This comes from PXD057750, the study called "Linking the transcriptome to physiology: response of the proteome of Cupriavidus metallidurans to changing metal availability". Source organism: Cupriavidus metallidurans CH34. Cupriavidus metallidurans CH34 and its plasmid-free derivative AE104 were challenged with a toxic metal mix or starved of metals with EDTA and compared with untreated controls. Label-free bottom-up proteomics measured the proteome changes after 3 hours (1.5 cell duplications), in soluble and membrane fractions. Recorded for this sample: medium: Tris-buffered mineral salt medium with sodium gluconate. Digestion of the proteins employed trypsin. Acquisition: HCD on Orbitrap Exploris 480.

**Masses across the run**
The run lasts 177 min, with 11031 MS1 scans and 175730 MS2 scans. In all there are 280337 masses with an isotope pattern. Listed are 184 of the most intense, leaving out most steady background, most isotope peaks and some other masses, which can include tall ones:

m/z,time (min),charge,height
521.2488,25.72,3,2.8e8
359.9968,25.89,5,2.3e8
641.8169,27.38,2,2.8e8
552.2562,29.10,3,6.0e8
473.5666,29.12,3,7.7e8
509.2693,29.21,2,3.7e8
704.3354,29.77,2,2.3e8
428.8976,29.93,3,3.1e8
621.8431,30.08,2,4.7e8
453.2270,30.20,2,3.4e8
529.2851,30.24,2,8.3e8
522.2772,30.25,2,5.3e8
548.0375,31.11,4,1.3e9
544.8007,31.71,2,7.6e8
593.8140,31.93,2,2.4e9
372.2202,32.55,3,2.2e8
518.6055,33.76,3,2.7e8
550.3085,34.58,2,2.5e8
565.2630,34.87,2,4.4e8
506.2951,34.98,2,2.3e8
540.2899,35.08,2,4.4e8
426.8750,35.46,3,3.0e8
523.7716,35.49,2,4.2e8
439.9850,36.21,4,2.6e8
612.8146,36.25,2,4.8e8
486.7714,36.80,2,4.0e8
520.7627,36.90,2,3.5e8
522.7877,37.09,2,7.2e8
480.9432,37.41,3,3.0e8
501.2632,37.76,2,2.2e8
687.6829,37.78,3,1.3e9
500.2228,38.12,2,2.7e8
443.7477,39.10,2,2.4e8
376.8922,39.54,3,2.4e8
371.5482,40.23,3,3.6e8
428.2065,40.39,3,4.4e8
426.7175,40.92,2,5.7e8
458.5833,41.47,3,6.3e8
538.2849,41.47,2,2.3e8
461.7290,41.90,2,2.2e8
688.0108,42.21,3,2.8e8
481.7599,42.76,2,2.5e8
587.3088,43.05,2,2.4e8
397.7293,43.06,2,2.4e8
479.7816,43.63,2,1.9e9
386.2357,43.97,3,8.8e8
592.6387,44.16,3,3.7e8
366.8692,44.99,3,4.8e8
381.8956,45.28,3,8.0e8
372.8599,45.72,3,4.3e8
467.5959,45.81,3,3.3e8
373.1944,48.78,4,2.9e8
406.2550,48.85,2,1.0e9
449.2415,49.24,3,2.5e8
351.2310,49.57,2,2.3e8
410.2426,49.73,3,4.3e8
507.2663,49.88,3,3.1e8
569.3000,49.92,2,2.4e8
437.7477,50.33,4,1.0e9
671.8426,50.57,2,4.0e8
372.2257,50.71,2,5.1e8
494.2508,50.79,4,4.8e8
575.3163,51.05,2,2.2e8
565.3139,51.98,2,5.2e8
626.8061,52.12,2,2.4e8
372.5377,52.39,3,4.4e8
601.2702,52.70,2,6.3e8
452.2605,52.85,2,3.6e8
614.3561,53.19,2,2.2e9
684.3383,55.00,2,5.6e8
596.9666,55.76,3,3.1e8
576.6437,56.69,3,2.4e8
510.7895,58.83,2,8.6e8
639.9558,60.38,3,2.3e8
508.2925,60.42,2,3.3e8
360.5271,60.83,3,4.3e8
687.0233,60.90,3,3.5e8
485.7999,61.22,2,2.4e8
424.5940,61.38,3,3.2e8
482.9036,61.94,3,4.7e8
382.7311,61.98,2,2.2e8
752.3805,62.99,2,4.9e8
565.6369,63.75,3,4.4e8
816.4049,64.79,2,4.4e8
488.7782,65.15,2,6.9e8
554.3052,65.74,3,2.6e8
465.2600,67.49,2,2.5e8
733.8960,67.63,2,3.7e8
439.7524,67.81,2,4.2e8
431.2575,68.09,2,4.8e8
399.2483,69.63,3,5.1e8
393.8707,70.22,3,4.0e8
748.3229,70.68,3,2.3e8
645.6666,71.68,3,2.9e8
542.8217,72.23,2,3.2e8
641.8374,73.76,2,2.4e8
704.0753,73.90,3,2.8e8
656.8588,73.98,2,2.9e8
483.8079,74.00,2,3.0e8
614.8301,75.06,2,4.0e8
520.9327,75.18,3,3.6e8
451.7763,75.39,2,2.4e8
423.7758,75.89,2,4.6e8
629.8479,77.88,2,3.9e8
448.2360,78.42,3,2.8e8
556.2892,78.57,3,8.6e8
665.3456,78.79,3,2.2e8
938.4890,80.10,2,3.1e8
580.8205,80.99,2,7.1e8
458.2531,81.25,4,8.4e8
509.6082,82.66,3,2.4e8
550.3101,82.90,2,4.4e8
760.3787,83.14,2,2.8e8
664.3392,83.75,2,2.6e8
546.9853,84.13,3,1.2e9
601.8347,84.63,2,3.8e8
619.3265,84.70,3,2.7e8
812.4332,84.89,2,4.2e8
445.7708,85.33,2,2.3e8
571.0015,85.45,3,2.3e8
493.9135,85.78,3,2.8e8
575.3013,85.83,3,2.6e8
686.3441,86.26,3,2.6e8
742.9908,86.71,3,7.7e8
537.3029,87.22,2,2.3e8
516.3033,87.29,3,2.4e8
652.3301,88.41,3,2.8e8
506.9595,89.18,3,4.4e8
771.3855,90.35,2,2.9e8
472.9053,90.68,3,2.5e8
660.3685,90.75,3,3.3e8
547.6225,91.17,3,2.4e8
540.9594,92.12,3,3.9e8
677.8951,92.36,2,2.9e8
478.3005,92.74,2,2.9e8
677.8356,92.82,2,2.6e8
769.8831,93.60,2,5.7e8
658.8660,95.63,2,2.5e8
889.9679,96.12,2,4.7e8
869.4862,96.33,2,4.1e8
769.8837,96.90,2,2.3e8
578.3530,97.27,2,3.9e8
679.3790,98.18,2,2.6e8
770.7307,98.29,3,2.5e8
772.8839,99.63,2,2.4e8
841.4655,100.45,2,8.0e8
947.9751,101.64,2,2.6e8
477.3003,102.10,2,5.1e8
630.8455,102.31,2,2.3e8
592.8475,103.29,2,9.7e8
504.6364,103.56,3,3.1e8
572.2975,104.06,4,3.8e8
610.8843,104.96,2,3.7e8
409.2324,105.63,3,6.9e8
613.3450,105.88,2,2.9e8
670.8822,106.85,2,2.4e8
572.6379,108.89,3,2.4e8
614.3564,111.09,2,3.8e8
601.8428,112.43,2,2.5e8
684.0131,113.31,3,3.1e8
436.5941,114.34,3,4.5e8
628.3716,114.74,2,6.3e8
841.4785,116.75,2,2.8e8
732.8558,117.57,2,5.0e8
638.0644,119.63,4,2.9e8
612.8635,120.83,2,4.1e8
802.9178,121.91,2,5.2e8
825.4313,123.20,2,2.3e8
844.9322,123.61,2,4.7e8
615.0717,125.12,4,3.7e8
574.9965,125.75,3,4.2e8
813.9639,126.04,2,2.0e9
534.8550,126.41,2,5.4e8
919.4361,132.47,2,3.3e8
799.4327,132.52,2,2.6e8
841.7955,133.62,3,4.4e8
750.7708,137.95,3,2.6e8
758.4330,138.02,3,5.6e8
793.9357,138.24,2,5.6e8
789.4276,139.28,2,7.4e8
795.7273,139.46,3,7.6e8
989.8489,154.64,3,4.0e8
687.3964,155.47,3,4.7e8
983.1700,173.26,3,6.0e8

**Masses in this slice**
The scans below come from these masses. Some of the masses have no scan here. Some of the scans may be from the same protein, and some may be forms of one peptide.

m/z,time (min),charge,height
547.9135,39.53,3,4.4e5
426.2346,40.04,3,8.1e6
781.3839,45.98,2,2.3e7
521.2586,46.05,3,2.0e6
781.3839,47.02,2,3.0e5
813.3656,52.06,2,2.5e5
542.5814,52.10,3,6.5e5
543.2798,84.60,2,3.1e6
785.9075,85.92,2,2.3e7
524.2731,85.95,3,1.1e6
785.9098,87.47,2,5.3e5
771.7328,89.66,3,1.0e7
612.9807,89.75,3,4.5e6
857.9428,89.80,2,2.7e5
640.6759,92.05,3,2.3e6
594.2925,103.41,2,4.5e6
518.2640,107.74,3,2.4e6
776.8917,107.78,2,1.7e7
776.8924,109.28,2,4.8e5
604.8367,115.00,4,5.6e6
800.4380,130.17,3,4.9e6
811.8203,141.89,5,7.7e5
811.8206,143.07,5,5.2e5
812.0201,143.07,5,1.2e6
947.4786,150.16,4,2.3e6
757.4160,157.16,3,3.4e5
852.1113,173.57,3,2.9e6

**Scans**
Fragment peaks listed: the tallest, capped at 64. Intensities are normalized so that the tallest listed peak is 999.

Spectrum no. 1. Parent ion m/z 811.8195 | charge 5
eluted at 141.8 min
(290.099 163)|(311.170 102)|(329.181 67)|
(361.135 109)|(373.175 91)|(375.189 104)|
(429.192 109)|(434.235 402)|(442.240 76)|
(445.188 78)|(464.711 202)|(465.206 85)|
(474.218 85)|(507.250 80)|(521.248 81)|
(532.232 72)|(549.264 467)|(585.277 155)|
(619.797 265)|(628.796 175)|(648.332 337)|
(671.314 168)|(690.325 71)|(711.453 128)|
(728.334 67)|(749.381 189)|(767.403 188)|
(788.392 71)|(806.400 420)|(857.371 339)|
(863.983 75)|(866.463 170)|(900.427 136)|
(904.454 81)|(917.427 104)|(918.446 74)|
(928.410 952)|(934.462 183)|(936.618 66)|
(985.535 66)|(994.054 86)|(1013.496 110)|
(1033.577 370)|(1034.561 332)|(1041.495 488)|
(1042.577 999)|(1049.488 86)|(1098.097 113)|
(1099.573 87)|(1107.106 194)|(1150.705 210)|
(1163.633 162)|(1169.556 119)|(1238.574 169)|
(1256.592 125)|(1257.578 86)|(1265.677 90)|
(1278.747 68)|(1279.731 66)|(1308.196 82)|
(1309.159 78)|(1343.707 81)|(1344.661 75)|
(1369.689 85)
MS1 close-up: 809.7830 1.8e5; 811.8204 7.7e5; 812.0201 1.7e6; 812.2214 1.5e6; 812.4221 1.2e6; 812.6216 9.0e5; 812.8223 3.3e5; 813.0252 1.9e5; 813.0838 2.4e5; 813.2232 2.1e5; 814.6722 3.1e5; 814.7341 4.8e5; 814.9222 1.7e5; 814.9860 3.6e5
Assignments:
y4	434.235
y5 +D	549.264
y6 +V	648.332
y7 +T	749.381
y7++	375.189
y8 +G	806.400
y9 +Q	934.462
y10 +D	1049.488
y16++	863.983
y18++ +FL	994.054
y19++ +P	1042.577
y20++ +E	1107.106
y21++ +I	1163.633
y24++ +SSD	1308.196
y25++ +A	1343.707
b4	442.240
b7 +GGD	671.314
b8 +G	728.334
b9 +E	857.371
b9++	429.192
b10 +A	928.410
b10++	464.711
b11 +I	1041.495
b11++	521.248
b12 +Q	1169.556
b12++	585.277
b13 +S	1256.592
b13++	628.796
b14 +I	1369.689
y5-NH3	532.232
y8-H2O	788.392
y9-NH3	917.427
y18-NH3++	985.535
y19-H2O++	1033.577
y20-H2O++	1098.097
b13-H2O	1238.574
b13-H2O++	619.797
a11	1013.496
int(SSD)	290.099
int(IQS-H2O)	311.170
int(IQS)	329.181
int(ASSD)	361.135
int(GTVD)	373.175
Assignment: IRGN(deam)GGDGEAIQSIASSDIEPFLIRPLVVDQGTVDTSAR, probability 0.90

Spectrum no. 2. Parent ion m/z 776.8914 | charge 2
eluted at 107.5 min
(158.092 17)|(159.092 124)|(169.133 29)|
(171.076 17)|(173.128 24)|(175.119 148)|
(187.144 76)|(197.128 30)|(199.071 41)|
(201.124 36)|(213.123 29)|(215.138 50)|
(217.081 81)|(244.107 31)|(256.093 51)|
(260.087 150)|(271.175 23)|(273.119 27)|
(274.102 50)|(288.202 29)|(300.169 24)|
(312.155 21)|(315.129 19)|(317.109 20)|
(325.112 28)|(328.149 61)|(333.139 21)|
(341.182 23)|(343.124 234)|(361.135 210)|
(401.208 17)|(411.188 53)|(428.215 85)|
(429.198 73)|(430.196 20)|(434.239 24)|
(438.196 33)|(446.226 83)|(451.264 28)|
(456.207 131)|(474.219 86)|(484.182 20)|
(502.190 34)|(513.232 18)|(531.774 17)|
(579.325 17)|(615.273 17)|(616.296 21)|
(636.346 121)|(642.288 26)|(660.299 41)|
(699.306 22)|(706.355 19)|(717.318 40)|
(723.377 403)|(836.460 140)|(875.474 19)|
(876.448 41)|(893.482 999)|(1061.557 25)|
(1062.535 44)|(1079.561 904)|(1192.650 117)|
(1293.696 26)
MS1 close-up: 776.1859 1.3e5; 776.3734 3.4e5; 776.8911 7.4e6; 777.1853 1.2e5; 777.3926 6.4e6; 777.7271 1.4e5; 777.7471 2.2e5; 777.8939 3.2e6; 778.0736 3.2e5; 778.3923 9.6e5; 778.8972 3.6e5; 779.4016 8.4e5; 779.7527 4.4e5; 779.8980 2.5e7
Assignments:
y1 +R	175.119
y2 +L	288.202
y3 +Y	451.264
y4 +Q	579.325
y5 +G	636.346
y6 +S	723.377
y7 +I	836.460
y8 +G	893.482
y9 +W	1079.561
y10 +L	1192.650
y11 +T	1293.696
b3 +SGD	260.087
b4 +T	361.135
b5 +L	474.219
b6 +W	660.299
b7 +G	717.318
y1-NH3	158.092
y2-NH3	271.175
y3-NH3	434.239
y6-NH3	706.355
y8-H2O	875.474
y8-NH3	876.448
y9-H2O	1061.557
y9-NH3	1062.535
y9-NH3++	531.774
b4-H2O	343.124
b5-H2O	456.207
b6-H2O	642.288
b7-H2O	699.306
a4	333.139
a5	446.226
int(IS-CO)	173.128
int(TL-CO)	187.144
int(TL-H2O)	197.128
int(DT-H2O)	199.071
int(IS)	201.124
int(TL)	215.138
int(DT)	217.081
int(WG)	244.107
int(GDT-H2O)	256.093
int(SGQ)	273.119
int(GDT)	274.102
int(LW)	300.169
imm. W	159.092
Assignment: SGDTLWGISGQYLR, probability 0.99

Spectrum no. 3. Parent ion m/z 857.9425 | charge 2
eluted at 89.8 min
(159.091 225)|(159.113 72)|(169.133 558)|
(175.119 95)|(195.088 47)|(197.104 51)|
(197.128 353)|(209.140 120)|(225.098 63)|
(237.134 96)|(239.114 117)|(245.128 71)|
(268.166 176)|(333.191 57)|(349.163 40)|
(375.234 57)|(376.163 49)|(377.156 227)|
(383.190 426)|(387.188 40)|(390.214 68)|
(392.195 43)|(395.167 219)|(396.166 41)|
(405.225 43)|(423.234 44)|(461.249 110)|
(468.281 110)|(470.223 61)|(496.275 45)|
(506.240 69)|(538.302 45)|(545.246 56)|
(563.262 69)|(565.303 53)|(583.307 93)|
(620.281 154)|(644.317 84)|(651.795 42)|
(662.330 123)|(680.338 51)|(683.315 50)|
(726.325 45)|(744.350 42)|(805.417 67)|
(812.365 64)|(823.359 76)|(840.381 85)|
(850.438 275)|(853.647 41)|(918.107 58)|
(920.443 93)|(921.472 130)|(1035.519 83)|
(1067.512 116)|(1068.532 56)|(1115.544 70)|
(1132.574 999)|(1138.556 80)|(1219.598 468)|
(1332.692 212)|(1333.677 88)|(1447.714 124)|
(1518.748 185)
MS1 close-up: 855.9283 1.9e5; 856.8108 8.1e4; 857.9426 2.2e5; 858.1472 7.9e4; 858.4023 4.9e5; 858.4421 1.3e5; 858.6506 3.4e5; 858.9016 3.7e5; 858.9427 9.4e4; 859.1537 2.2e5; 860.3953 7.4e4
Assignments:
y1 +R	175.119
y3 +TV	375.234
y4 +Y	538.302
y7 +PSQ	850.438
y8 +A	921.472
y8++	461.249
y9 +N	1035.519
y10 +P	1132.574
y11 +S	1219.598
y12 +L	1332.692
y13 +D	1447.714
y14 +A	1518.748
b2 +PV	197.128
b3 +A	268.166
b4 +D	383.190
b5 +L	496.275
b6 +S	583.307
y10-NH3	1115.544
b6-H2O	565.303
a2	169.133
a5	468.281
int(ADLS)	387.188
Assignment: PVADLSPNAPSQYTVR, probability 0.99

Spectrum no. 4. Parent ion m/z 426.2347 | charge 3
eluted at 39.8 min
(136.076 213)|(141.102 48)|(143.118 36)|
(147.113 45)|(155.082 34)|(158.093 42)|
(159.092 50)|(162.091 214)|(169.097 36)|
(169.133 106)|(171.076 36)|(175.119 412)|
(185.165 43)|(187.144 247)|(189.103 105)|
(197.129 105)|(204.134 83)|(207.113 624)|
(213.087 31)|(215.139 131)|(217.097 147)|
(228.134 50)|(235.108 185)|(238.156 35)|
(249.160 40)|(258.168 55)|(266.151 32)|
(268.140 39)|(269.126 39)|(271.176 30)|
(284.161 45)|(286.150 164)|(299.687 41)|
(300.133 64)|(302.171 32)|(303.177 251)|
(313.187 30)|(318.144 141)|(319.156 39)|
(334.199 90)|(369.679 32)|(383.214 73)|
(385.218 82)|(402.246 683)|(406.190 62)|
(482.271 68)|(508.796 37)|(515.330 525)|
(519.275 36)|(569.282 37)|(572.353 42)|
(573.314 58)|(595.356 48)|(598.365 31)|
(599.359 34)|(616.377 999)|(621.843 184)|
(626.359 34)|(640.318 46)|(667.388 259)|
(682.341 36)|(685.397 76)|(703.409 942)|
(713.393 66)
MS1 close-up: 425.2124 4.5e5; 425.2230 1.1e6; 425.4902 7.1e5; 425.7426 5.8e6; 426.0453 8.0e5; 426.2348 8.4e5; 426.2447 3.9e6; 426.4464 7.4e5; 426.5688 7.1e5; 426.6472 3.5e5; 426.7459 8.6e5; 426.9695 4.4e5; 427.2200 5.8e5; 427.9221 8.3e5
Assignments:
y1 +K	147.113
y2 +G	204.134
y3 +D	319.156
y4 +S	406.190
y5 +L	519.275
y6 +Y	682.341
b6	482.271
b7 +I	595.356
imm. Y	136.076
Assignment: KAGAPGIYLSDGK, probability 0.90
Looks chimeric with: FSTLVQR, charge 2, m/z 425.74; its peaks: y1 175.119, b2 235.108, y2 303.177, y3 402.246, y4 515.330, y5 616.377, y6 703.409

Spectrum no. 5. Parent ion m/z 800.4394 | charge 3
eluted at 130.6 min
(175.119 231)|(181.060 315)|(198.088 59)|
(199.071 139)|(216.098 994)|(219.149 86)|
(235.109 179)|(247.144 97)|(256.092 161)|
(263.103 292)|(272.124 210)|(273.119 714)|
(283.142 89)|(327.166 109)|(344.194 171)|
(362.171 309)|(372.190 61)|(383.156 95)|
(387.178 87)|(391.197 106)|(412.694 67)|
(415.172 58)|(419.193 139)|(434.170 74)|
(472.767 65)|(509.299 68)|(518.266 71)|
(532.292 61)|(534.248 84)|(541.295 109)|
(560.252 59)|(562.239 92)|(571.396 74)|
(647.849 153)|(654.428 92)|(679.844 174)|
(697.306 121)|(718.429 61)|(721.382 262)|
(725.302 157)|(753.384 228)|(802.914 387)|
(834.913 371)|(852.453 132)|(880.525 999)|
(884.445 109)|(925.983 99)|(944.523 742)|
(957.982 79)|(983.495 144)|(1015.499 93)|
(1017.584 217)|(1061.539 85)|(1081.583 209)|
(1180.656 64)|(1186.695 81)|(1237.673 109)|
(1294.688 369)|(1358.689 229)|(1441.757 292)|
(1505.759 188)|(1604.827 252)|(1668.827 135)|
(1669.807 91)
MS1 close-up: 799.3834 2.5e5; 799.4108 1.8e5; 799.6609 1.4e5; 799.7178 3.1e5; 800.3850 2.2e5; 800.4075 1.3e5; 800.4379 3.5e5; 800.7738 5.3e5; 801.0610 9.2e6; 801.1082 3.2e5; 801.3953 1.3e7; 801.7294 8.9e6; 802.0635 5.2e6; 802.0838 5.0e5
Assignments:
y1 +R	175.119
y10	1186.695
b7++	412.694
b15-H2O++	852.453
Assignment: (pyro)-QQVHNPHLIYPGQILYLVQR, probability 0.60; or another sequence or form, probability 0.40
Looks chimeric with: SQGVDFVYFGGYHPEM(ox)GLLLR, charge 3, m/z 801.06; its peaks: b2 216.098, b3 273.119, b4 372.190, y5 571.396, y6 718.429, y8 944.523, y9 1081.583, y12 1358.689, y13 1505.759, y14 1668.827

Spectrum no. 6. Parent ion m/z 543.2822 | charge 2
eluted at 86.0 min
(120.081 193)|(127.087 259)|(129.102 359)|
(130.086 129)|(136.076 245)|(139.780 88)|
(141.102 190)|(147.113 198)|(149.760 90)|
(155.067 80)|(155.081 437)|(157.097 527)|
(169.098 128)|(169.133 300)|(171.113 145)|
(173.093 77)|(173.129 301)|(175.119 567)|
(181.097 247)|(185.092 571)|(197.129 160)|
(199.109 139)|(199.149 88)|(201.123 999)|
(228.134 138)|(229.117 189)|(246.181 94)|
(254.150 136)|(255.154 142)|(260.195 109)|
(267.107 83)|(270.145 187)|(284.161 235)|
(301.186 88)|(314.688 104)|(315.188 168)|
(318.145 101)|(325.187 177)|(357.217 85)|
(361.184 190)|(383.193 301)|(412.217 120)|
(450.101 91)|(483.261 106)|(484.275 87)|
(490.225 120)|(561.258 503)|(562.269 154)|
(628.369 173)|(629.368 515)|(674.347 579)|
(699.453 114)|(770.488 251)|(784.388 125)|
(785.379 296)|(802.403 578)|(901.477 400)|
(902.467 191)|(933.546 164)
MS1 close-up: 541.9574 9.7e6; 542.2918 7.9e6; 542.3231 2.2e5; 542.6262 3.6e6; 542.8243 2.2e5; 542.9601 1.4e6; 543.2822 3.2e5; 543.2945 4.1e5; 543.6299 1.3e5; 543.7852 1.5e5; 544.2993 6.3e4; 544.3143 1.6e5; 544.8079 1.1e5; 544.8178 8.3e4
Assignments:
y1 +R	175.119
y3 +AD	361.184
y4 +E	490.225
y5 +A	561.258
y6 +L	674.347
y7 +Q	802.403
y8 +V	901.477
b2 +SP	185.092
b3 +V	284.161
b4 +Q	412.217
y7-H2O	784.388
y7-NH3	785.379
a2	157.097
int(PVQ)	325.187
Assignment: SPVQLAEADR, probability 0.99

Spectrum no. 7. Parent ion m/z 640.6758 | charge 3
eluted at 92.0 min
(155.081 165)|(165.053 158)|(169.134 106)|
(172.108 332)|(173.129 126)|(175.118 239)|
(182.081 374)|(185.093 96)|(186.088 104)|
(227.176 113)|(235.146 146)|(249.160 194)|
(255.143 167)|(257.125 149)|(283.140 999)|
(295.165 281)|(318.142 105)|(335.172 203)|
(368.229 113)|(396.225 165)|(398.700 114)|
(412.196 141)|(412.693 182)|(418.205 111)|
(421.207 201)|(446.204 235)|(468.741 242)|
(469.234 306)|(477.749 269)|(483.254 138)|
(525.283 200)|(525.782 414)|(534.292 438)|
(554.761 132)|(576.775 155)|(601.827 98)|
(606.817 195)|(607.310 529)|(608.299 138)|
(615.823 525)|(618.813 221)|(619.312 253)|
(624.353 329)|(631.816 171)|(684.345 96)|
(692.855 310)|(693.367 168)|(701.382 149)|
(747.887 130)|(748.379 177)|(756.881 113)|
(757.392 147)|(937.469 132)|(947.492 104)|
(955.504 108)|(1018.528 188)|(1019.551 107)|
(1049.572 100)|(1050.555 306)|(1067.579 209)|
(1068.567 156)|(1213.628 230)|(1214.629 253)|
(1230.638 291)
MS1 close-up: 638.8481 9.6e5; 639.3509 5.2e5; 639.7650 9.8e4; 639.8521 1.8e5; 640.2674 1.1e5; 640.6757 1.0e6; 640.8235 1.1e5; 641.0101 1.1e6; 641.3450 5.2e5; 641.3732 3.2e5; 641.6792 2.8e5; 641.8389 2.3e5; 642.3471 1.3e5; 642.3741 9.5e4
Assignments:
y1 +Y	182.081
y2 +L	295.165
b2 +QQ	257.125
b7++	421.207
b8++ +L	477.749
b9 +I	1067.579
b9++	534.292
b10 +Y	1230.638
b10++	615.823
b12++ +PG	692.855
b13++ +Q	756.881
b7-H2O++	412.196
b7-NH3++	412.693
b8-NH3	937.469
b8-H2O++	468.741
b8-NH3++	469.234
b9-H2O	1049.572
b9-NH3	1050.555
b9-H2O++	525.283
b9-NH3++	525.782
b10-H2O++	606.817
b10-NH3++	607.310
b12-NH3++	684.345
b13-H2O++	747.887
b13-NH3++	748.379
int(PG)	155.081
int(GQ)	186.088
int(LI)	227.176
int(PGQ)	283.140
int(YPG)	318.142
int(PGQI)	396.225
int(YPGQ)	446.204
int(PHLIY)	624.353
Assignment: QQVHNPHLIYPGQILY, probability 0.99

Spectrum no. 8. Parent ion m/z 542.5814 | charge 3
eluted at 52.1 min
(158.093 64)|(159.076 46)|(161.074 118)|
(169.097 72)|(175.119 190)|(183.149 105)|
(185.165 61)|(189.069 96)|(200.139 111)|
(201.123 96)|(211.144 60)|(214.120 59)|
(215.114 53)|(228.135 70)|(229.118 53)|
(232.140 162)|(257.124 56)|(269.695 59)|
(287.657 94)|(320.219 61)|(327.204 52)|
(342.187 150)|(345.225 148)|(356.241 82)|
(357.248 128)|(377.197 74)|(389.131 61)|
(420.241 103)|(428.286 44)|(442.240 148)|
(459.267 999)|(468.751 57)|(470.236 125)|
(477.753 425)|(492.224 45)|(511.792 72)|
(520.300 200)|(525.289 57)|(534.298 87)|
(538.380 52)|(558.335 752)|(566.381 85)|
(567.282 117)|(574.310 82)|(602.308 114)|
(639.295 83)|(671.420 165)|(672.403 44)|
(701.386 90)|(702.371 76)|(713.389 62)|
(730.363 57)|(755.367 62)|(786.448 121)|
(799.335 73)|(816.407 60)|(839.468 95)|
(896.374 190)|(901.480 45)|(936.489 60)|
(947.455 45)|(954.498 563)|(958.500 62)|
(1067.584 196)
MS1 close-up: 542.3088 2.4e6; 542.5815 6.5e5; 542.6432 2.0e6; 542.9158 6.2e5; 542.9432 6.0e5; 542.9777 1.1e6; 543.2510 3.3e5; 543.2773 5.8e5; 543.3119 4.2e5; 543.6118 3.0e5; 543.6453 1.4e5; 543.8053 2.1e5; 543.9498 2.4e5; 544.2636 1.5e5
Assignments:
y1 +R	175.119
y3 +AM	377.197
y4 +D	492.224
y5 +F	639.295
y7 +PC(cam)	896.374
b3 +GRQ	342.187
b5 +PY	602.308
b6 +Q	730.363
y1-NH3	158.093
a5	574.310
a6	702.371
Assignment: GRQPYQPC(cam)FDAMR, probability 0.90
Looks chimeric with: AKRPLTGDDLVNIGR, charge 3, m/z 542.31; its peaks: b2 200.139, y2 232.140, y3 345.225, b3 356.241, y4 459.267, y5 558.335, b5 566.381, y6 671.420, y7 786.448, b8 839.468, y8 901.480, b9 954.498, y9 958.500, b10 1067.584

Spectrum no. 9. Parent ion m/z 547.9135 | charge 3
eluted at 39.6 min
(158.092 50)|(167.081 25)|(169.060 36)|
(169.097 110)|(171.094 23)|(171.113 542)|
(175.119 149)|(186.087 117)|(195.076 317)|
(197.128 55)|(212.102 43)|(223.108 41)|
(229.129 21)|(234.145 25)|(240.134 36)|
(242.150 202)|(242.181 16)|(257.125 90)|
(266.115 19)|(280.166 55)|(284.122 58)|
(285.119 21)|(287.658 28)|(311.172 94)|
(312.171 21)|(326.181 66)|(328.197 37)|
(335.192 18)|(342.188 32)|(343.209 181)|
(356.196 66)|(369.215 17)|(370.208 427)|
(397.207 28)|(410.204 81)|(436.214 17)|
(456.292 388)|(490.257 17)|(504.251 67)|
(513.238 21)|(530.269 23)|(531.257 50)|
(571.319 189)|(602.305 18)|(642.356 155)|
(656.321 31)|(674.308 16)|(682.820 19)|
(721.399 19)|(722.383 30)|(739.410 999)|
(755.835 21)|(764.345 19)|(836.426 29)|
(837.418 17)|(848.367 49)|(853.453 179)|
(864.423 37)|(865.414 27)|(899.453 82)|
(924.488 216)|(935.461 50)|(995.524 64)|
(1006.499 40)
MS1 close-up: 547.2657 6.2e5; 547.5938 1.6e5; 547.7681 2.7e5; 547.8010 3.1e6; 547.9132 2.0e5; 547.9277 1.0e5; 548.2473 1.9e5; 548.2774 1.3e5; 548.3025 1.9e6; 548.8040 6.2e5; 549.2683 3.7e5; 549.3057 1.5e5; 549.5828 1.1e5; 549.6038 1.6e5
Compared with scan 8, this peptide measures about 16.00 Da heavier. Shared peaks include that scan's b3, b5 and y1.
Assignments:
y1 +R	175.119
b3 +GRQ	342.188
b5 +PY	602.305
y1-NH3	158.092
y7-CH4SO	848.367
Assignment: GRQPYQPC(cam)FDAM(ox)R, probability 0.90
Looks chimeric with: VAANPADLPAR, charge 2, m/z 547.80; its peaks: b2 171.113, b3 242.150, y3 343.209, y4 456.292, y5 571.319, y6 642.356, y7 739.410, y8 853.453, y9 924.488, y10 995.524

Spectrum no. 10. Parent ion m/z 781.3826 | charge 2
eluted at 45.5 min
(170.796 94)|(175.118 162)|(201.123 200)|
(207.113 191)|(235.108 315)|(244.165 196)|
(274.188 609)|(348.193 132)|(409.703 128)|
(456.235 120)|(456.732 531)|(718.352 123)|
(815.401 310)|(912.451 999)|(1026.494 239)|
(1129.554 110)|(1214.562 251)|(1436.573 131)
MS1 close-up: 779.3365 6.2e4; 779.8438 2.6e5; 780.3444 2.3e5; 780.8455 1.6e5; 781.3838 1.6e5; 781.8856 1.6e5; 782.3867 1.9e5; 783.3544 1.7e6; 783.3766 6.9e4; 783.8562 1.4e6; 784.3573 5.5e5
Assignments:
y1 +R	175.118
y2 +V	274.188
y8	718.352
y9 +P	815.401
y10 +P	912.451
y10++	456.732
y11 +N	1026.494
y13 +ST	1214.562
b2 +AY	235.108
b3 +L	348.193
a2	207.113
int(LS)	201.123
Assignment: AYLSTNPPGGASGDVR, probability 0.99

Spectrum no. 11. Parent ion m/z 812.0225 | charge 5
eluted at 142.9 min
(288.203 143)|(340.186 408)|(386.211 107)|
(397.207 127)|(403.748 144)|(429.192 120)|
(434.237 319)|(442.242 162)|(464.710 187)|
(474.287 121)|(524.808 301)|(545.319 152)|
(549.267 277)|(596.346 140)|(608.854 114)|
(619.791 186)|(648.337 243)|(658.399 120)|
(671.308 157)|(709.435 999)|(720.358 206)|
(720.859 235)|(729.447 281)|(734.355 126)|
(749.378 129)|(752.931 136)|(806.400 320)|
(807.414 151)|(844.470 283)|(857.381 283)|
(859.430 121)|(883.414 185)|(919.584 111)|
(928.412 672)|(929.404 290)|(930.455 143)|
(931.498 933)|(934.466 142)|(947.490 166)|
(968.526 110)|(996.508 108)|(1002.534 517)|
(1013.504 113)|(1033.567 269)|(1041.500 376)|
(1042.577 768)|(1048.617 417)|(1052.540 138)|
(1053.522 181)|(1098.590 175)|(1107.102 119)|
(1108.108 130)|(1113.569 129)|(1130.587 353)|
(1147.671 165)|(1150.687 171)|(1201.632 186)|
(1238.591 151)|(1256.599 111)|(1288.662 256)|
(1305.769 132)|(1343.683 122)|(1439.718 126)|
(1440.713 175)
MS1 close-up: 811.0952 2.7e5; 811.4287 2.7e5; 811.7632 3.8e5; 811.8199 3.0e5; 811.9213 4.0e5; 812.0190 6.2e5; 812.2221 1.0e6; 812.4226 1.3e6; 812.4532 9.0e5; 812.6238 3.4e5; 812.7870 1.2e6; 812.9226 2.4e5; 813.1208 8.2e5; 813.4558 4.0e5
Assignments:
y4	434.237
y5 +D	549.267
y6 +V	648.337
y7 +T	749.378
y8 +G	806.400
y9 +Q	934.466
y19++	1042.577
y20++ +E	1107.102
b4	442.242
b7 +GGD	671.308
b9 +GE	857.381
b9++	429.192
b10 +A	928.412
b10++	464.710
b11 +I	1041.500
b13 +QS	1256.599
b15 +IA	1440.713
b15++	720.859
y19-H2O++	1033.567
y20-NH3++	1098.590
b13-H2O	1238.591
b13-H2O++	619.791
a11	1013.504
int(IEP)	340.186
Assignment: IRGN(deam)GGDGEAIQSIASSDIEPFLIRPLVVDQGTVDTSAR isolated at M+1, probability 0.90

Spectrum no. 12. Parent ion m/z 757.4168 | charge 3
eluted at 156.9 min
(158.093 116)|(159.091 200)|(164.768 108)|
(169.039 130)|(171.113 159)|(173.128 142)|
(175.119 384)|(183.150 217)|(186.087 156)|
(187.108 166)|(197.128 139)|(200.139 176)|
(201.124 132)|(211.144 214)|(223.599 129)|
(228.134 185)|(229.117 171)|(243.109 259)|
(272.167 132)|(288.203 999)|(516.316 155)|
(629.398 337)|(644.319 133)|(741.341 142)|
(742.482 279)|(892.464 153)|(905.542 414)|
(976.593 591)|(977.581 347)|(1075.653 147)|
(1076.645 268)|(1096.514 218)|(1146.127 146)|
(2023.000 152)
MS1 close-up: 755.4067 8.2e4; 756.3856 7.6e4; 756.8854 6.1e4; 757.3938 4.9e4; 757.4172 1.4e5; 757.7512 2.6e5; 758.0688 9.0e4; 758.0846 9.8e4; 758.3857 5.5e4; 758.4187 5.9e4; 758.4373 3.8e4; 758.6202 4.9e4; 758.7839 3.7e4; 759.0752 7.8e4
Assignments:
y1 +R	175.119
y2 +L	288.203
y4 +LD	516.316
y5 +L	629.398
y6 +L	742.482
y7 +Y	905.542
y8 +A	976.593
y9 +V	1075.653
b3 +GGQ	243.109
b11	1096.514
y1-NH3	158.093
int(VA)	171.113
int(GQ)	186.087
int(QV-CO)	200.139
int(LD-CO)	201.124
int(QV)	228.134
int(LD)	229.117
Assignment: GGQITYHGPGQVVAYLLLDLR, probability 0.99

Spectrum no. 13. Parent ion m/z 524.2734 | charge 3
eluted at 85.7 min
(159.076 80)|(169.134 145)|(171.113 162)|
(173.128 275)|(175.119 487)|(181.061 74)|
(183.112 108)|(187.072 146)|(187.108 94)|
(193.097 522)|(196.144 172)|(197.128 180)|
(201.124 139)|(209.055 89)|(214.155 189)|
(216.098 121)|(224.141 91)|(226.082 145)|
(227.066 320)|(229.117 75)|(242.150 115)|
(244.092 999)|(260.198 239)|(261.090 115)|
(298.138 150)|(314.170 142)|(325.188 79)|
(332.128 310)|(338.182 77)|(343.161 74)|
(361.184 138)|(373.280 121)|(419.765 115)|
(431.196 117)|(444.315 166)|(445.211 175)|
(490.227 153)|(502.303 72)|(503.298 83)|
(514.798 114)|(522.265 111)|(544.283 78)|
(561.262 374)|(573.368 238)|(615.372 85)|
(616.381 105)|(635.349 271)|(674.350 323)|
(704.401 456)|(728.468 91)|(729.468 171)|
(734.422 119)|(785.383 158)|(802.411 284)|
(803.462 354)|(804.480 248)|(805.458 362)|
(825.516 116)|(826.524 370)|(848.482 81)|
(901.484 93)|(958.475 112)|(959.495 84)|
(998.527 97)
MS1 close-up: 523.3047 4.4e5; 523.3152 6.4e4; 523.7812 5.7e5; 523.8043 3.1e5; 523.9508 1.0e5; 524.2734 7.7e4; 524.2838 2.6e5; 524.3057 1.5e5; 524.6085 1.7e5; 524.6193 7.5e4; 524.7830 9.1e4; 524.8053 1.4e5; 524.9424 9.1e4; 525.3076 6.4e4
Against scan 6, this peptide measures about 485.25 Da heavier. Recurring here: scan 6's y1, y3, y4, y5, y6, y7 and y8.
Assignments:
y1 +R	175.119
y3 +AD	361.184
y4 +E	490.227
y5 +A	561.262
y6 +L	674.350
y7 +Q	802.411
y8 +V	901.484
y9 +P	998.527
b2 +AD	187.072
y7-NH3	785.383
a2	159.076
Assignment: ADLSVSPVQLAEADR, probability 0.99

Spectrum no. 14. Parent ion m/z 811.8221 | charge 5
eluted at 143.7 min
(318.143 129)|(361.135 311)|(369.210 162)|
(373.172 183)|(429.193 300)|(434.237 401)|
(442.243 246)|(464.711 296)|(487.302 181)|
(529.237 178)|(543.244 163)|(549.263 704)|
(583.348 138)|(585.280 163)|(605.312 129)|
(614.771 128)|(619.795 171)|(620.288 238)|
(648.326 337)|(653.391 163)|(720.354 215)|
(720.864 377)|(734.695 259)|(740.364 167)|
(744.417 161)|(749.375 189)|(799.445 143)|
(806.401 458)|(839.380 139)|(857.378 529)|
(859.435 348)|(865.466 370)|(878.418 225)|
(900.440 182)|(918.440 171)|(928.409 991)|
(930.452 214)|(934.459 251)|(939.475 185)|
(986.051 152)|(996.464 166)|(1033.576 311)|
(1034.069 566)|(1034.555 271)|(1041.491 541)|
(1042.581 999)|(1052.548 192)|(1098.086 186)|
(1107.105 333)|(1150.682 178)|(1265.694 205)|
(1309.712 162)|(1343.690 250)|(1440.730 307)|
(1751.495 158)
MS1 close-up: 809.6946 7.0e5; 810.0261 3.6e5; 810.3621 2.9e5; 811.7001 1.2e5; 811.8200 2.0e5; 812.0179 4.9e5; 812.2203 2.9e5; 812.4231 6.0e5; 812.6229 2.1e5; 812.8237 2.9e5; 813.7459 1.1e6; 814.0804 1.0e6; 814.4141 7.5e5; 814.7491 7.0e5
The same precursor as scan 1, but 2 min later. Recurring here: that scan's y5, y6, y7, y8, y9, y19++, y20++ and y25++.
Assignments:
y4	434.237
y5 +D	549.263
y6 +V	648.326
y7 +T	749.375
y8 +G	806.401
y9 +Q	934.459
y19++	1042.581
y20++ +E	1107.105
y25++	1343.690
b4	442.243
b9	857.378
b9++	429.193
b10 +A	928.409
b10++	464.711
b11 +I	1041.491
b12++ +Q	585.280
b15 +SIA	1440.730
b15++	720.864
y19-H2O++	1033.576
y19-NH3++	1034.069
y20-H2O++	1098.086
b9-H2O	839.380
b13-H2O++	619.795
b13-NH3++	620.288
int(ASSD)	361.135
int(GTVD)	373.172
Assignment: IRGN(deam)GGDGEAIQSIASSDIEPFLIRPLVVDQGTVDTSAR, probability 0.85; or another sequence or form, probability 0.15

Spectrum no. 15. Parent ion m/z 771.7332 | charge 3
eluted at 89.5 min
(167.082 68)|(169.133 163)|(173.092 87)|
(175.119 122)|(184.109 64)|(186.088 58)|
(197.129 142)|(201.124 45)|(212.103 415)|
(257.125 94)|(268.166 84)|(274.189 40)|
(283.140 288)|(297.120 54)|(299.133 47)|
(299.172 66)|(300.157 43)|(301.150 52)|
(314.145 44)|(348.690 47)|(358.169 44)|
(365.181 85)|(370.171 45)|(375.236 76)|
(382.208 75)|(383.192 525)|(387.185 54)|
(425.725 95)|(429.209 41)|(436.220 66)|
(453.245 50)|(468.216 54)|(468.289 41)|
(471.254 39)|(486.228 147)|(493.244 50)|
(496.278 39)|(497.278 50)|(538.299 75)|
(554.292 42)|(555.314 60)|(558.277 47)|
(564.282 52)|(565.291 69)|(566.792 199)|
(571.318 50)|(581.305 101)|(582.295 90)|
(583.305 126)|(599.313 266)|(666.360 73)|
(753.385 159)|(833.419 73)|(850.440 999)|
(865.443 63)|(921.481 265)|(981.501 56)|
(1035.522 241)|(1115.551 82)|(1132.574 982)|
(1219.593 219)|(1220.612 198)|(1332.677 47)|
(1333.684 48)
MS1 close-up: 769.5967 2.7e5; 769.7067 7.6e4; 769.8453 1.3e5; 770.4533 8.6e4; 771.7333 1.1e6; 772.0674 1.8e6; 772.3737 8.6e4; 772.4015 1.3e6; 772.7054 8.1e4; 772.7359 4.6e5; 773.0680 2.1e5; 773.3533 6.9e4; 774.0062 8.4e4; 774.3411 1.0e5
Compared with scan 3, the neutral mass is about 598.31 Da heavier. Recurring here: scan 3's y3, y4, y7, y8, y9, y10, y11 and y12. Shifted by that mass: that scan's b4 to 981.501 (b10 here).
Assignments:
y1 +R	175.119
y2 +V	274.189
y3 +T	375.236
y4 +Y	538.299
y5 +Q	666.360
y6 +S	753.385
y7 +P	850.440
y7++	425.725
y8 +A	921.481
y9 +N	1035.522
y10 +P	1132.574
y10++	566.792
y11 +S	1219.593
y12 +L	1332.677
b2 +TA	173.092
b3 +Q	301.150
b4 +Q	429.209
b5 +G	486.228
b6 +I	599.313
b10	981.501
y7-NH3	833.419
y10-NH3	1115.551
y10-NH3++	558.277
b3-H2O	283.140
b5-H2O	468.216
b6-H2O	581.305
b6-NH3	582.295
a6	571.318
int(PV-CO)	169.133
int(PN-CO)	184.109
int(QG)	186.088
int(PV)	197.129
int(LS)	201.124
int(PN)	212.103
int(QQ)	257.125
int(GIP)	268.166
int(SPN)	299.133
int(QGI)	299.172
int(ADL)	300.157
int(QQG)	314.145
int(SPNA)	370.171
int(PVAD)	383.192
int(ADLS)	387.185
int(PVADL)	496.278
int(PVADLS)	583.305
y12 isotope	1333.684
Assignment: TAQQGIPVADLSPNAPSQYTVR, probability 0.99

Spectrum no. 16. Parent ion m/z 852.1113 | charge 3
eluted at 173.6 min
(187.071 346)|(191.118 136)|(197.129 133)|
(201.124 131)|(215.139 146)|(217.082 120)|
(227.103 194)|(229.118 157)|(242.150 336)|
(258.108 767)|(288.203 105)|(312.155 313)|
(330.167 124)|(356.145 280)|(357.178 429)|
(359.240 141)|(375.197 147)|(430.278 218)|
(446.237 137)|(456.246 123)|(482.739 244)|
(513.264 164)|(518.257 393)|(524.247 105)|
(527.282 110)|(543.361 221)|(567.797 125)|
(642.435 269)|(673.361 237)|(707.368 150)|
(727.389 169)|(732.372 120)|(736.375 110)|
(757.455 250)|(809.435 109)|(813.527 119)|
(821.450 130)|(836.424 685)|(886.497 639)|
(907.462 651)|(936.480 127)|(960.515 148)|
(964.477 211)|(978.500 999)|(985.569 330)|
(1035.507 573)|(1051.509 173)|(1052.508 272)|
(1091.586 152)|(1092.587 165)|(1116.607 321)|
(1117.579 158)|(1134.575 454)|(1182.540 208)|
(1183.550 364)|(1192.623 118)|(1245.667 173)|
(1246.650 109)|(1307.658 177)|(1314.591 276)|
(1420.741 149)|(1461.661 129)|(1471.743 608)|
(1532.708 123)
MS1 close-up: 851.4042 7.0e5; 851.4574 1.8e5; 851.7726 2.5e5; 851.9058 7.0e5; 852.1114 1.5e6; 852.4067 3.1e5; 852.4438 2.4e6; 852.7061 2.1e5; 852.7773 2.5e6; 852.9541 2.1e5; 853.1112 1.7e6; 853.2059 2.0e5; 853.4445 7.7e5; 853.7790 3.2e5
Assignments:
y3 +AER	375.197
y4 +A	446.237
y6 +NL	673.361
y8 +AY	907.462
y9 +A	978.500
y10 +L	1091.586
y11 +T	1192.623
y12 +D	1307.658
y13 +L	1420.741
b6	707.368
b7 +E	836.424
b8 +Q	964.477
b8++	482.739
b9 +A	1035.507
b9++	518.257
b10 +V	1134.575
b10++	567.797
b13++ +LDT	732.372
b21-NH3++	1117.579
a2	215.139
a8	936.480
int(LDT-H2O)	312.155
int(LDT)	330.167
y10 isotope	1092.587
Assignment: ELVHDIEQAVLDTLAAYNLAAER, probability 0.98

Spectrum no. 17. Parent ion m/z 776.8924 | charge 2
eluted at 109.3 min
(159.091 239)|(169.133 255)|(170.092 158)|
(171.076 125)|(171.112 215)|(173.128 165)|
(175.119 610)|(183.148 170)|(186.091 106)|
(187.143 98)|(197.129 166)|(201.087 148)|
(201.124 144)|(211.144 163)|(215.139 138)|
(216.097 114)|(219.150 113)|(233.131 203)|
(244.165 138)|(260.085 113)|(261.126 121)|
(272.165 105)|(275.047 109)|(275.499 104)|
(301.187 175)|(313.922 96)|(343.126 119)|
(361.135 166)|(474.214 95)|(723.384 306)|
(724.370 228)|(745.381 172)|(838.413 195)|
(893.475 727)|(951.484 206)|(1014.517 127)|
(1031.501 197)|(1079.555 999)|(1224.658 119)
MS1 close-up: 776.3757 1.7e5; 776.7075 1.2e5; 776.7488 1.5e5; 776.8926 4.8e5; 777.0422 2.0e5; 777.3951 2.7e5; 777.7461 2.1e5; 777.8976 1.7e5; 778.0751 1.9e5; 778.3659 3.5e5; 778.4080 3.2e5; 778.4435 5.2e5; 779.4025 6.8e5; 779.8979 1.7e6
Same precursor as scan 2, but 2 min later. Recurring here: that scan's b3, b4, b5, y1, y6, y8 and y9.
Assignments:
y1 +R	175.119
y6	723.384
y8 +GI	893.475
y9 +W	1079.555
b3 +SGD	260.085
b4 +T	361.135
b5 +L	474.214
y13-H2O++	724.370
b4-H2O	343.126
int(GI)	171.112
int(TL-CO)	187.143
int(TL-H2O)	197.129
int(TL)	215.139
imm. W	159.091
Assignment: SGDTLWGISGQYLR, probability 0.90

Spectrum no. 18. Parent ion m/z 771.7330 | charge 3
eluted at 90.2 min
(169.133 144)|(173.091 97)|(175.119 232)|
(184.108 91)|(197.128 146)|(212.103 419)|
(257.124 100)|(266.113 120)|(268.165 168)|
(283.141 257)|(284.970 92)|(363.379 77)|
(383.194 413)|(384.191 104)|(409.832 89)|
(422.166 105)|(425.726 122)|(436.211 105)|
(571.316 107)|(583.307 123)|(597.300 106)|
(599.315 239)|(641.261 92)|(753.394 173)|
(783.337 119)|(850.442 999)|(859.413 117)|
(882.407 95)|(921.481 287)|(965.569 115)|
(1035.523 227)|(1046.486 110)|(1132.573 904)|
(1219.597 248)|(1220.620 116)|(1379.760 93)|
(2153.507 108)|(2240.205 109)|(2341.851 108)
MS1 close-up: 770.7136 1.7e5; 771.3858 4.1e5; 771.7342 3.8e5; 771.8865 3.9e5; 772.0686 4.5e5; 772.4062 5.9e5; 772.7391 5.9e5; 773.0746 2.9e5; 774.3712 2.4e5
The same precursor as scan 15. The peaks in common include scan 15's y1, y6, y7, y7++, y8, y9, y10 and y11.
Assignments:
y1 +R	175.119
y6	753.394
y7 +P	850.442
y7++	425.726
y8 +A	921.481
y9 +N	1035.523
y10 +P	1132.573
y11 +S	1219.597
b2 +TA	173.091
b6	599.315
b3-H2O	283.141
a6	571.316
int(PV-CO)	169.133
int(PN-CO)	184.108
int(PV)	197.128
int(PN)	212.103
int(QQ)	257.124
int(GIP)	268.165
int(PVAD)	383.194
int(APSQ)	384.191
int(PVADLS)	583.307
Assignment: TAQQGIPVADLSPNAPSQYTVR, probability 0.90

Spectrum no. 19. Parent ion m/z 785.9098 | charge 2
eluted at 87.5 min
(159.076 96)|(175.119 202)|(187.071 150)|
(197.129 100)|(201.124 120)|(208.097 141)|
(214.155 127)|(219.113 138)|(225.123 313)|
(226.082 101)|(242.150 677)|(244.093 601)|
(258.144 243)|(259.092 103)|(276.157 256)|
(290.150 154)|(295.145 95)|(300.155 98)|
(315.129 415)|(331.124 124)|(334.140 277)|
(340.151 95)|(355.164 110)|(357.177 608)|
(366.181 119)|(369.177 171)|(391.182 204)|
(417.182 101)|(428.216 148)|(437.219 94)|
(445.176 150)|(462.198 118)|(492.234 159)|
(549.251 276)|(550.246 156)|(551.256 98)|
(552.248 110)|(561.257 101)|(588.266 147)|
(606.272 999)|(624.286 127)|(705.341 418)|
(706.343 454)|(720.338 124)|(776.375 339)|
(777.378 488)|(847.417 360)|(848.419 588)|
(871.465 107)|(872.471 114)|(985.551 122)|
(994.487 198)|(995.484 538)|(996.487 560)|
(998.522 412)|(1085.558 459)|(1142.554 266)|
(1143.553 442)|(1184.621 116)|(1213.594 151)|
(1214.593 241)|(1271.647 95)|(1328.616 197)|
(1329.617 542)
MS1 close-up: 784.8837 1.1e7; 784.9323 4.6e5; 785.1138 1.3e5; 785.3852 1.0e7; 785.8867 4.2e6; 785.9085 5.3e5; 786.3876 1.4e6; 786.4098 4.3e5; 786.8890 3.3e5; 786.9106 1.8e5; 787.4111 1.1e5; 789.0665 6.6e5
Same neutral mass as scan 13, in a different charge state, but 2 min later. Recurring here: that scan's b2, y1, y5 and y9.
Assignments:
y1 +R	175.119
y2 +D	290.150
y5 +AEA	561.257
y9	998.522
y10 +S	1085.558
y11 +V	1184.621
y12 +S	1271.647
b2 +AD	187.071
b3 +L	300.155
b4-H2O	369.177
a2	159.076
Assignment: ADLSVSPVQLAEADR, probability 0.99

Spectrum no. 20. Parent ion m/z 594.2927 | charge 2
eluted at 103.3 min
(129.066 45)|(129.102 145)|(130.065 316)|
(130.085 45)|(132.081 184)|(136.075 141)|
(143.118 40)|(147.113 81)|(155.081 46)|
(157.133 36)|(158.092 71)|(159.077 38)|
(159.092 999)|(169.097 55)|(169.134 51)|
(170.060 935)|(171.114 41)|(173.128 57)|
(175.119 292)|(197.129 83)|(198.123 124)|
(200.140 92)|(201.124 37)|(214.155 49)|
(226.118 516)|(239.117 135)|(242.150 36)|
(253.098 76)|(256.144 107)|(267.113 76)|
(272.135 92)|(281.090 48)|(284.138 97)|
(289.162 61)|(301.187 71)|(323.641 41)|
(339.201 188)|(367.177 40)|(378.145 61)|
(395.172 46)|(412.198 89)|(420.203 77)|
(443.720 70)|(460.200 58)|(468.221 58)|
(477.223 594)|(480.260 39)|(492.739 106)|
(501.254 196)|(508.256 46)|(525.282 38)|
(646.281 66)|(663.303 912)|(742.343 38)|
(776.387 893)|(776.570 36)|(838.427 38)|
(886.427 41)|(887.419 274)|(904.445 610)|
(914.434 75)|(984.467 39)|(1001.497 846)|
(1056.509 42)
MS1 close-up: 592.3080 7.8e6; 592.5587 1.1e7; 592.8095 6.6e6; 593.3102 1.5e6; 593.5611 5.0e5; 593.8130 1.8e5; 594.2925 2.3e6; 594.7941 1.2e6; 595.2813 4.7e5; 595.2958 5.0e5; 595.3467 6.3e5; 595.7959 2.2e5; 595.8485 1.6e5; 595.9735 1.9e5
Assignments:
y1 +R	175.119
y2 +N	289.162
y3 +M	420.203
y4 +G	477.223
y4++	239.117
y5 +W	663.303
y6 +L	776.387
y7 +Q	904.445
y8 +P	1001.497
y8++	501.254
b2 +WP	284.138
b3 +Q	412.198
b4 +L	525.282
y1-NH3	158.092
y2-NH3	272.135
y4-NH3	460.200
y5-NH3	646.281
y5-NH3++	323.641
y7-NH3	887.419
y8-NH3	984.467
y8-NH3++	492.739
b3-NH3	395.172
b4-NH3	508.256
a2	256.144
int(PQ-CO)	198.123
int(QL-CO)	214.155
int(PQ)	226.118
int(QL)	242.150
int(PQL)	339.201
imm. W	159.092
Assignment: WPQLWGMNR, probability 0.99

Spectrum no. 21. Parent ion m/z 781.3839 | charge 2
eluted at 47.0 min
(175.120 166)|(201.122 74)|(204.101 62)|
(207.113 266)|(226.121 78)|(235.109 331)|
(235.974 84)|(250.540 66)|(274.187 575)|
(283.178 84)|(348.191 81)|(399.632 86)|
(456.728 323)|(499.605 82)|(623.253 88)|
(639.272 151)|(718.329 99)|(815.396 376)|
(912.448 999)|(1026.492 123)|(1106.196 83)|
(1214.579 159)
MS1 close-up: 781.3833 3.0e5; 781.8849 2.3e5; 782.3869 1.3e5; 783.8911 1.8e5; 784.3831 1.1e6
The same precursor as scan 10, but 2 min later. Recurring here: scan 10's b3, y1, y2, y9, y10, y10++, y11 and y13.
Assignments:
y1 +R	175.120
y2 +V	274.187
y9	815.396
y10 +P	912.448
y10++	456.728
y11 +N	1026.492
y13 +ST	1214.579
b2 +AY	235.109
b3 +L	348.191
a2	207.113
int(LS)	201.122
Assignment: AYLSTNPPGGASGDVR, probability 0.90

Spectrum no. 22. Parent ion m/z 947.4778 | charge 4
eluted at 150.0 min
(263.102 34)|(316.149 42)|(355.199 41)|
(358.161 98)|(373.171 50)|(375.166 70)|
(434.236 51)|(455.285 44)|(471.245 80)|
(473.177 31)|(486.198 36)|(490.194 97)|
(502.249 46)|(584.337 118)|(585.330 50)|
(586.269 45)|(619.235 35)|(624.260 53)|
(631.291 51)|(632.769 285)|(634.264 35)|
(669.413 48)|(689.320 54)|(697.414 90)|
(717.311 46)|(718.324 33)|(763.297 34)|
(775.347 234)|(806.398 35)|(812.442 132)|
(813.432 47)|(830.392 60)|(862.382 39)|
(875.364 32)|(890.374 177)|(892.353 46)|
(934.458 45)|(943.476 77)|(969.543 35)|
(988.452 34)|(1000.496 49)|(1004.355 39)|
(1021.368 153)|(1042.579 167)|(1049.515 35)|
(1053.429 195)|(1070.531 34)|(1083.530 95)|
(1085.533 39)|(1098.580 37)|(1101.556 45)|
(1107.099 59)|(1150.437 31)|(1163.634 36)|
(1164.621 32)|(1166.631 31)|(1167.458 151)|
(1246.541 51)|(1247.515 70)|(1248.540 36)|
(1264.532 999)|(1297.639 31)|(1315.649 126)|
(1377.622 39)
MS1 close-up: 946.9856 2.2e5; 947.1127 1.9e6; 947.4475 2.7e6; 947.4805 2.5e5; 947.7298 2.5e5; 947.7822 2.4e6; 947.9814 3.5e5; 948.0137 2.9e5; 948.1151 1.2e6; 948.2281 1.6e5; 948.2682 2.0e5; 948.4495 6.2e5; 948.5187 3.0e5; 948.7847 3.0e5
Assignments:
y4	434.236
y8	806.398
y9 +Q	934.458
y19++	1042.579
y20++ +E	1107.099
y21++ +I	1163.634
y20-NH3++	1098.580
Assignment: GN(deam)GGDGEAIQSIASSDIEPFLIRPLVVDQGTVDTSAR isolated at M+1, probability 0.55; or another sequence or form, probability 0.45

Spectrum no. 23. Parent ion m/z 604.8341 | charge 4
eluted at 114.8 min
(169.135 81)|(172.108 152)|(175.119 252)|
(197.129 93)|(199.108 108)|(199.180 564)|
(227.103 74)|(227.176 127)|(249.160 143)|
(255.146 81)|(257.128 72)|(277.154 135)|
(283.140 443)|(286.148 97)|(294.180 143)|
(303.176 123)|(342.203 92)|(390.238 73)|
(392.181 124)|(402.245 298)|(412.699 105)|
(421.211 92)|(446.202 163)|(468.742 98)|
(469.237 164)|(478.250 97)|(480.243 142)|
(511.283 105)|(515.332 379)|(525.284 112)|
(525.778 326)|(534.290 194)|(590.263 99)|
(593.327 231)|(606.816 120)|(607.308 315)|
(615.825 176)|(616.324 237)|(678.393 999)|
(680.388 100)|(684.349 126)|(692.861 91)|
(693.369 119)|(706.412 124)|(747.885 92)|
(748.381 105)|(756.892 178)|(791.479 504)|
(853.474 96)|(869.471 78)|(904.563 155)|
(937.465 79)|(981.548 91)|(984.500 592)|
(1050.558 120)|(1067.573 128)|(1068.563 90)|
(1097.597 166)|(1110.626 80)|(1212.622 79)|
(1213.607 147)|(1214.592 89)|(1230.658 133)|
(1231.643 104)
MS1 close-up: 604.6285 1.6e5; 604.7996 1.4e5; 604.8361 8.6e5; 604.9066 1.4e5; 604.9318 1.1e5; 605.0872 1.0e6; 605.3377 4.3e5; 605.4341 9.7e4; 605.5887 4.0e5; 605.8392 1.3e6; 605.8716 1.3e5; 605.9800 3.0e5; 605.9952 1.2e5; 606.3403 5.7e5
Compared with scan 7, this peptide measures about 496.30 Da heavier. Recurring here: scan 7's b2, b7++, b9, b9++, b10, b10++, b12++ and b13++. Moved by the same mass: scan 7's y1 to 678.393 (y5 here), y2 to 791.479 (y6 here).
Assignments:
y1 +R	175.119
y2 +Q	303.176
y3 +V	402.245
y4 +L	515.332
y5 +Y	678.393
y6 +L	791.479
y7 +I	904.563
b2 +QQ	257.128
b7++	421.211
b9 +LI	1067.573
b9++	534.290
b10 +Y	1230.658
b10++	615.825
b12++ +PG	692.861
b13++ +Q	756.892
y2-NH3	286.148
b5-NH3	590.263
b7-NH3++	412.699
b8-NH3	937.465
b8-H2O++	468.742
b8-NH3++	469.237
b9-NH3	1050.558
b9-H2O++	525.284
b9-NH3++	525.778
b10-H2O	1212.622
b10-NH3	1213.607
b10-H2O++	606.816
b10-NH3++	607.308
b12-NH3++	684.349
b13-H2O++	747.885
b13-NH3++	748.381
int(LI-CO)	199.180
int(LI)	227.176
int(IY-CO)	249.160
int(IY)	277.154
int(PGQ)	283.140
int(LIY)	390.238
int(YPGQ)	446.202
b10++ isotope	616.324
b12++ isotope	693.369
Assignment: QQVHNPHLIYPGQILYLVQR, probability 0.99

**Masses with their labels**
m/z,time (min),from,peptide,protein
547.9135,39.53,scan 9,GRQPYQPC(cam)FDAM(ox)R,lipB
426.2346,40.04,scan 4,KAGAPGIYLSDGK,lipB
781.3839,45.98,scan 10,AYLSTNPPGGASGDVR,LysM domain-containing protein (Q1LHD8)
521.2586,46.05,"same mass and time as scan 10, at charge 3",AYLSTNPPGGASGDVR,LysM domain-containing protein (Q1LHD8)
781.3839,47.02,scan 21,AYLSTNPPGGASGDVR,LysM domain-containing protein (Q1LHD8)
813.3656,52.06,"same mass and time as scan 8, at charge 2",GRQPYQPC(cam)FDAMR,lipB
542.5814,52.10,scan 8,GRQPYQPC(cam)FDAMR,lipB
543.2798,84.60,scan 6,SPVQLAEADR,LysM domain-containing protein (Q1LHD8)
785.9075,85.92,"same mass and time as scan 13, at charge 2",ADLSVSPVQLAEADR,LysM domain-containing protein (Q1LHD8)
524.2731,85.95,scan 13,ADLSVSPVQLAEADR,LysM domain-containing protein (Q1LHD8)
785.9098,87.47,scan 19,ADLSVSPVQLAEADR,LysM domain-containing protein (Q1LHD8)
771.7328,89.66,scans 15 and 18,TAQQGIPVADLSPNAPSQYTVR,LysM domain-containing protein (Q1LHD8)
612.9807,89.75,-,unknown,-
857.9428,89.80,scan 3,PVADLSPNAPSQYTVR,LysM domain-containing protein (Q1LHD8)
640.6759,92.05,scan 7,QQVHNPHLIYPGQILY,LysM domain-containing protein (Q1LHD8)
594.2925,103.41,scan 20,WPQLWGMNR,LysM domain-containing protein (Q1LHD8)
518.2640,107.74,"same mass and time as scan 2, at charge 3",SGDTLWGISGQYLR,LysM domain-containing protein (Q1LHD8)
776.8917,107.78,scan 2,SGDTLWGISGQYLR,LysM domain-containing protein (Q1LHD8)
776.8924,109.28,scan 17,SGDTLWGISGQYLR,LysM domain-containing protein (Q1LHD8)
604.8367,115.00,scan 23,QQVHNPHLIYPGQILYLVQR,LysM domain-containing protein (Q1LHD8)
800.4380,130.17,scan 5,(pyro)-QQVHNPHLIYPGQILYLVQR (uncertain),"LysM domain-containing protein (Q1LHD8), if the peptide is right"
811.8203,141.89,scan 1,IRGN(deam)GGDGEAIQSIASSDIEPFLIRPLVVDQGTVDTSAR,LysM domain-containing protein (Q1LHD8)
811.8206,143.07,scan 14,IRGN(deam)GGDGEAIQSIASSDIEPFLIRPLVVDQGTVDTSAR,LysM domain-containing protein (Q1LHD8)
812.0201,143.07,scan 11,IRGN(deam)GGDGEAIQSIASSDIEPFLIRPLVVDQGTVDTSAR isolated at M+1,LysM domain-containing protein (Q1LHD8)
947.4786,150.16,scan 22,GN(deam)GGDGEAIQSIASSDIEPFLIRPLVVDQGTVDTSAR isolated at M+1 (uncertain),"LysM domain-containing protein (Q1LHD8), if the peptide is right"
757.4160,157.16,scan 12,GGQITYHGPGQVVAYLLLDLR,lipB
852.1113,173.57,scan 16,ELVHDIEQAVLDTLAAYNLAAER,lipB

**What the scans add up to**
- Scans 1, 2, 3, 6, 7, 10, 11, 13, 14, 15, 17, 18, 19, 20, 21 and 23: 10 peptides of LysM domain-containing protein (Rmet_3566, Q1LHD8). These scans cover residues 6-56, 61-89, 93-108 and 113-151 of its 358 residues. Scans 5 and 22 may belong here too.
- Scans 4, 8, 9, 12 and 16: 4 peptides of Octanoyltransferase (lipB, Q1LSD0). These scans cover residues 32-44, 93-113 and 121-156 of its 264 residues.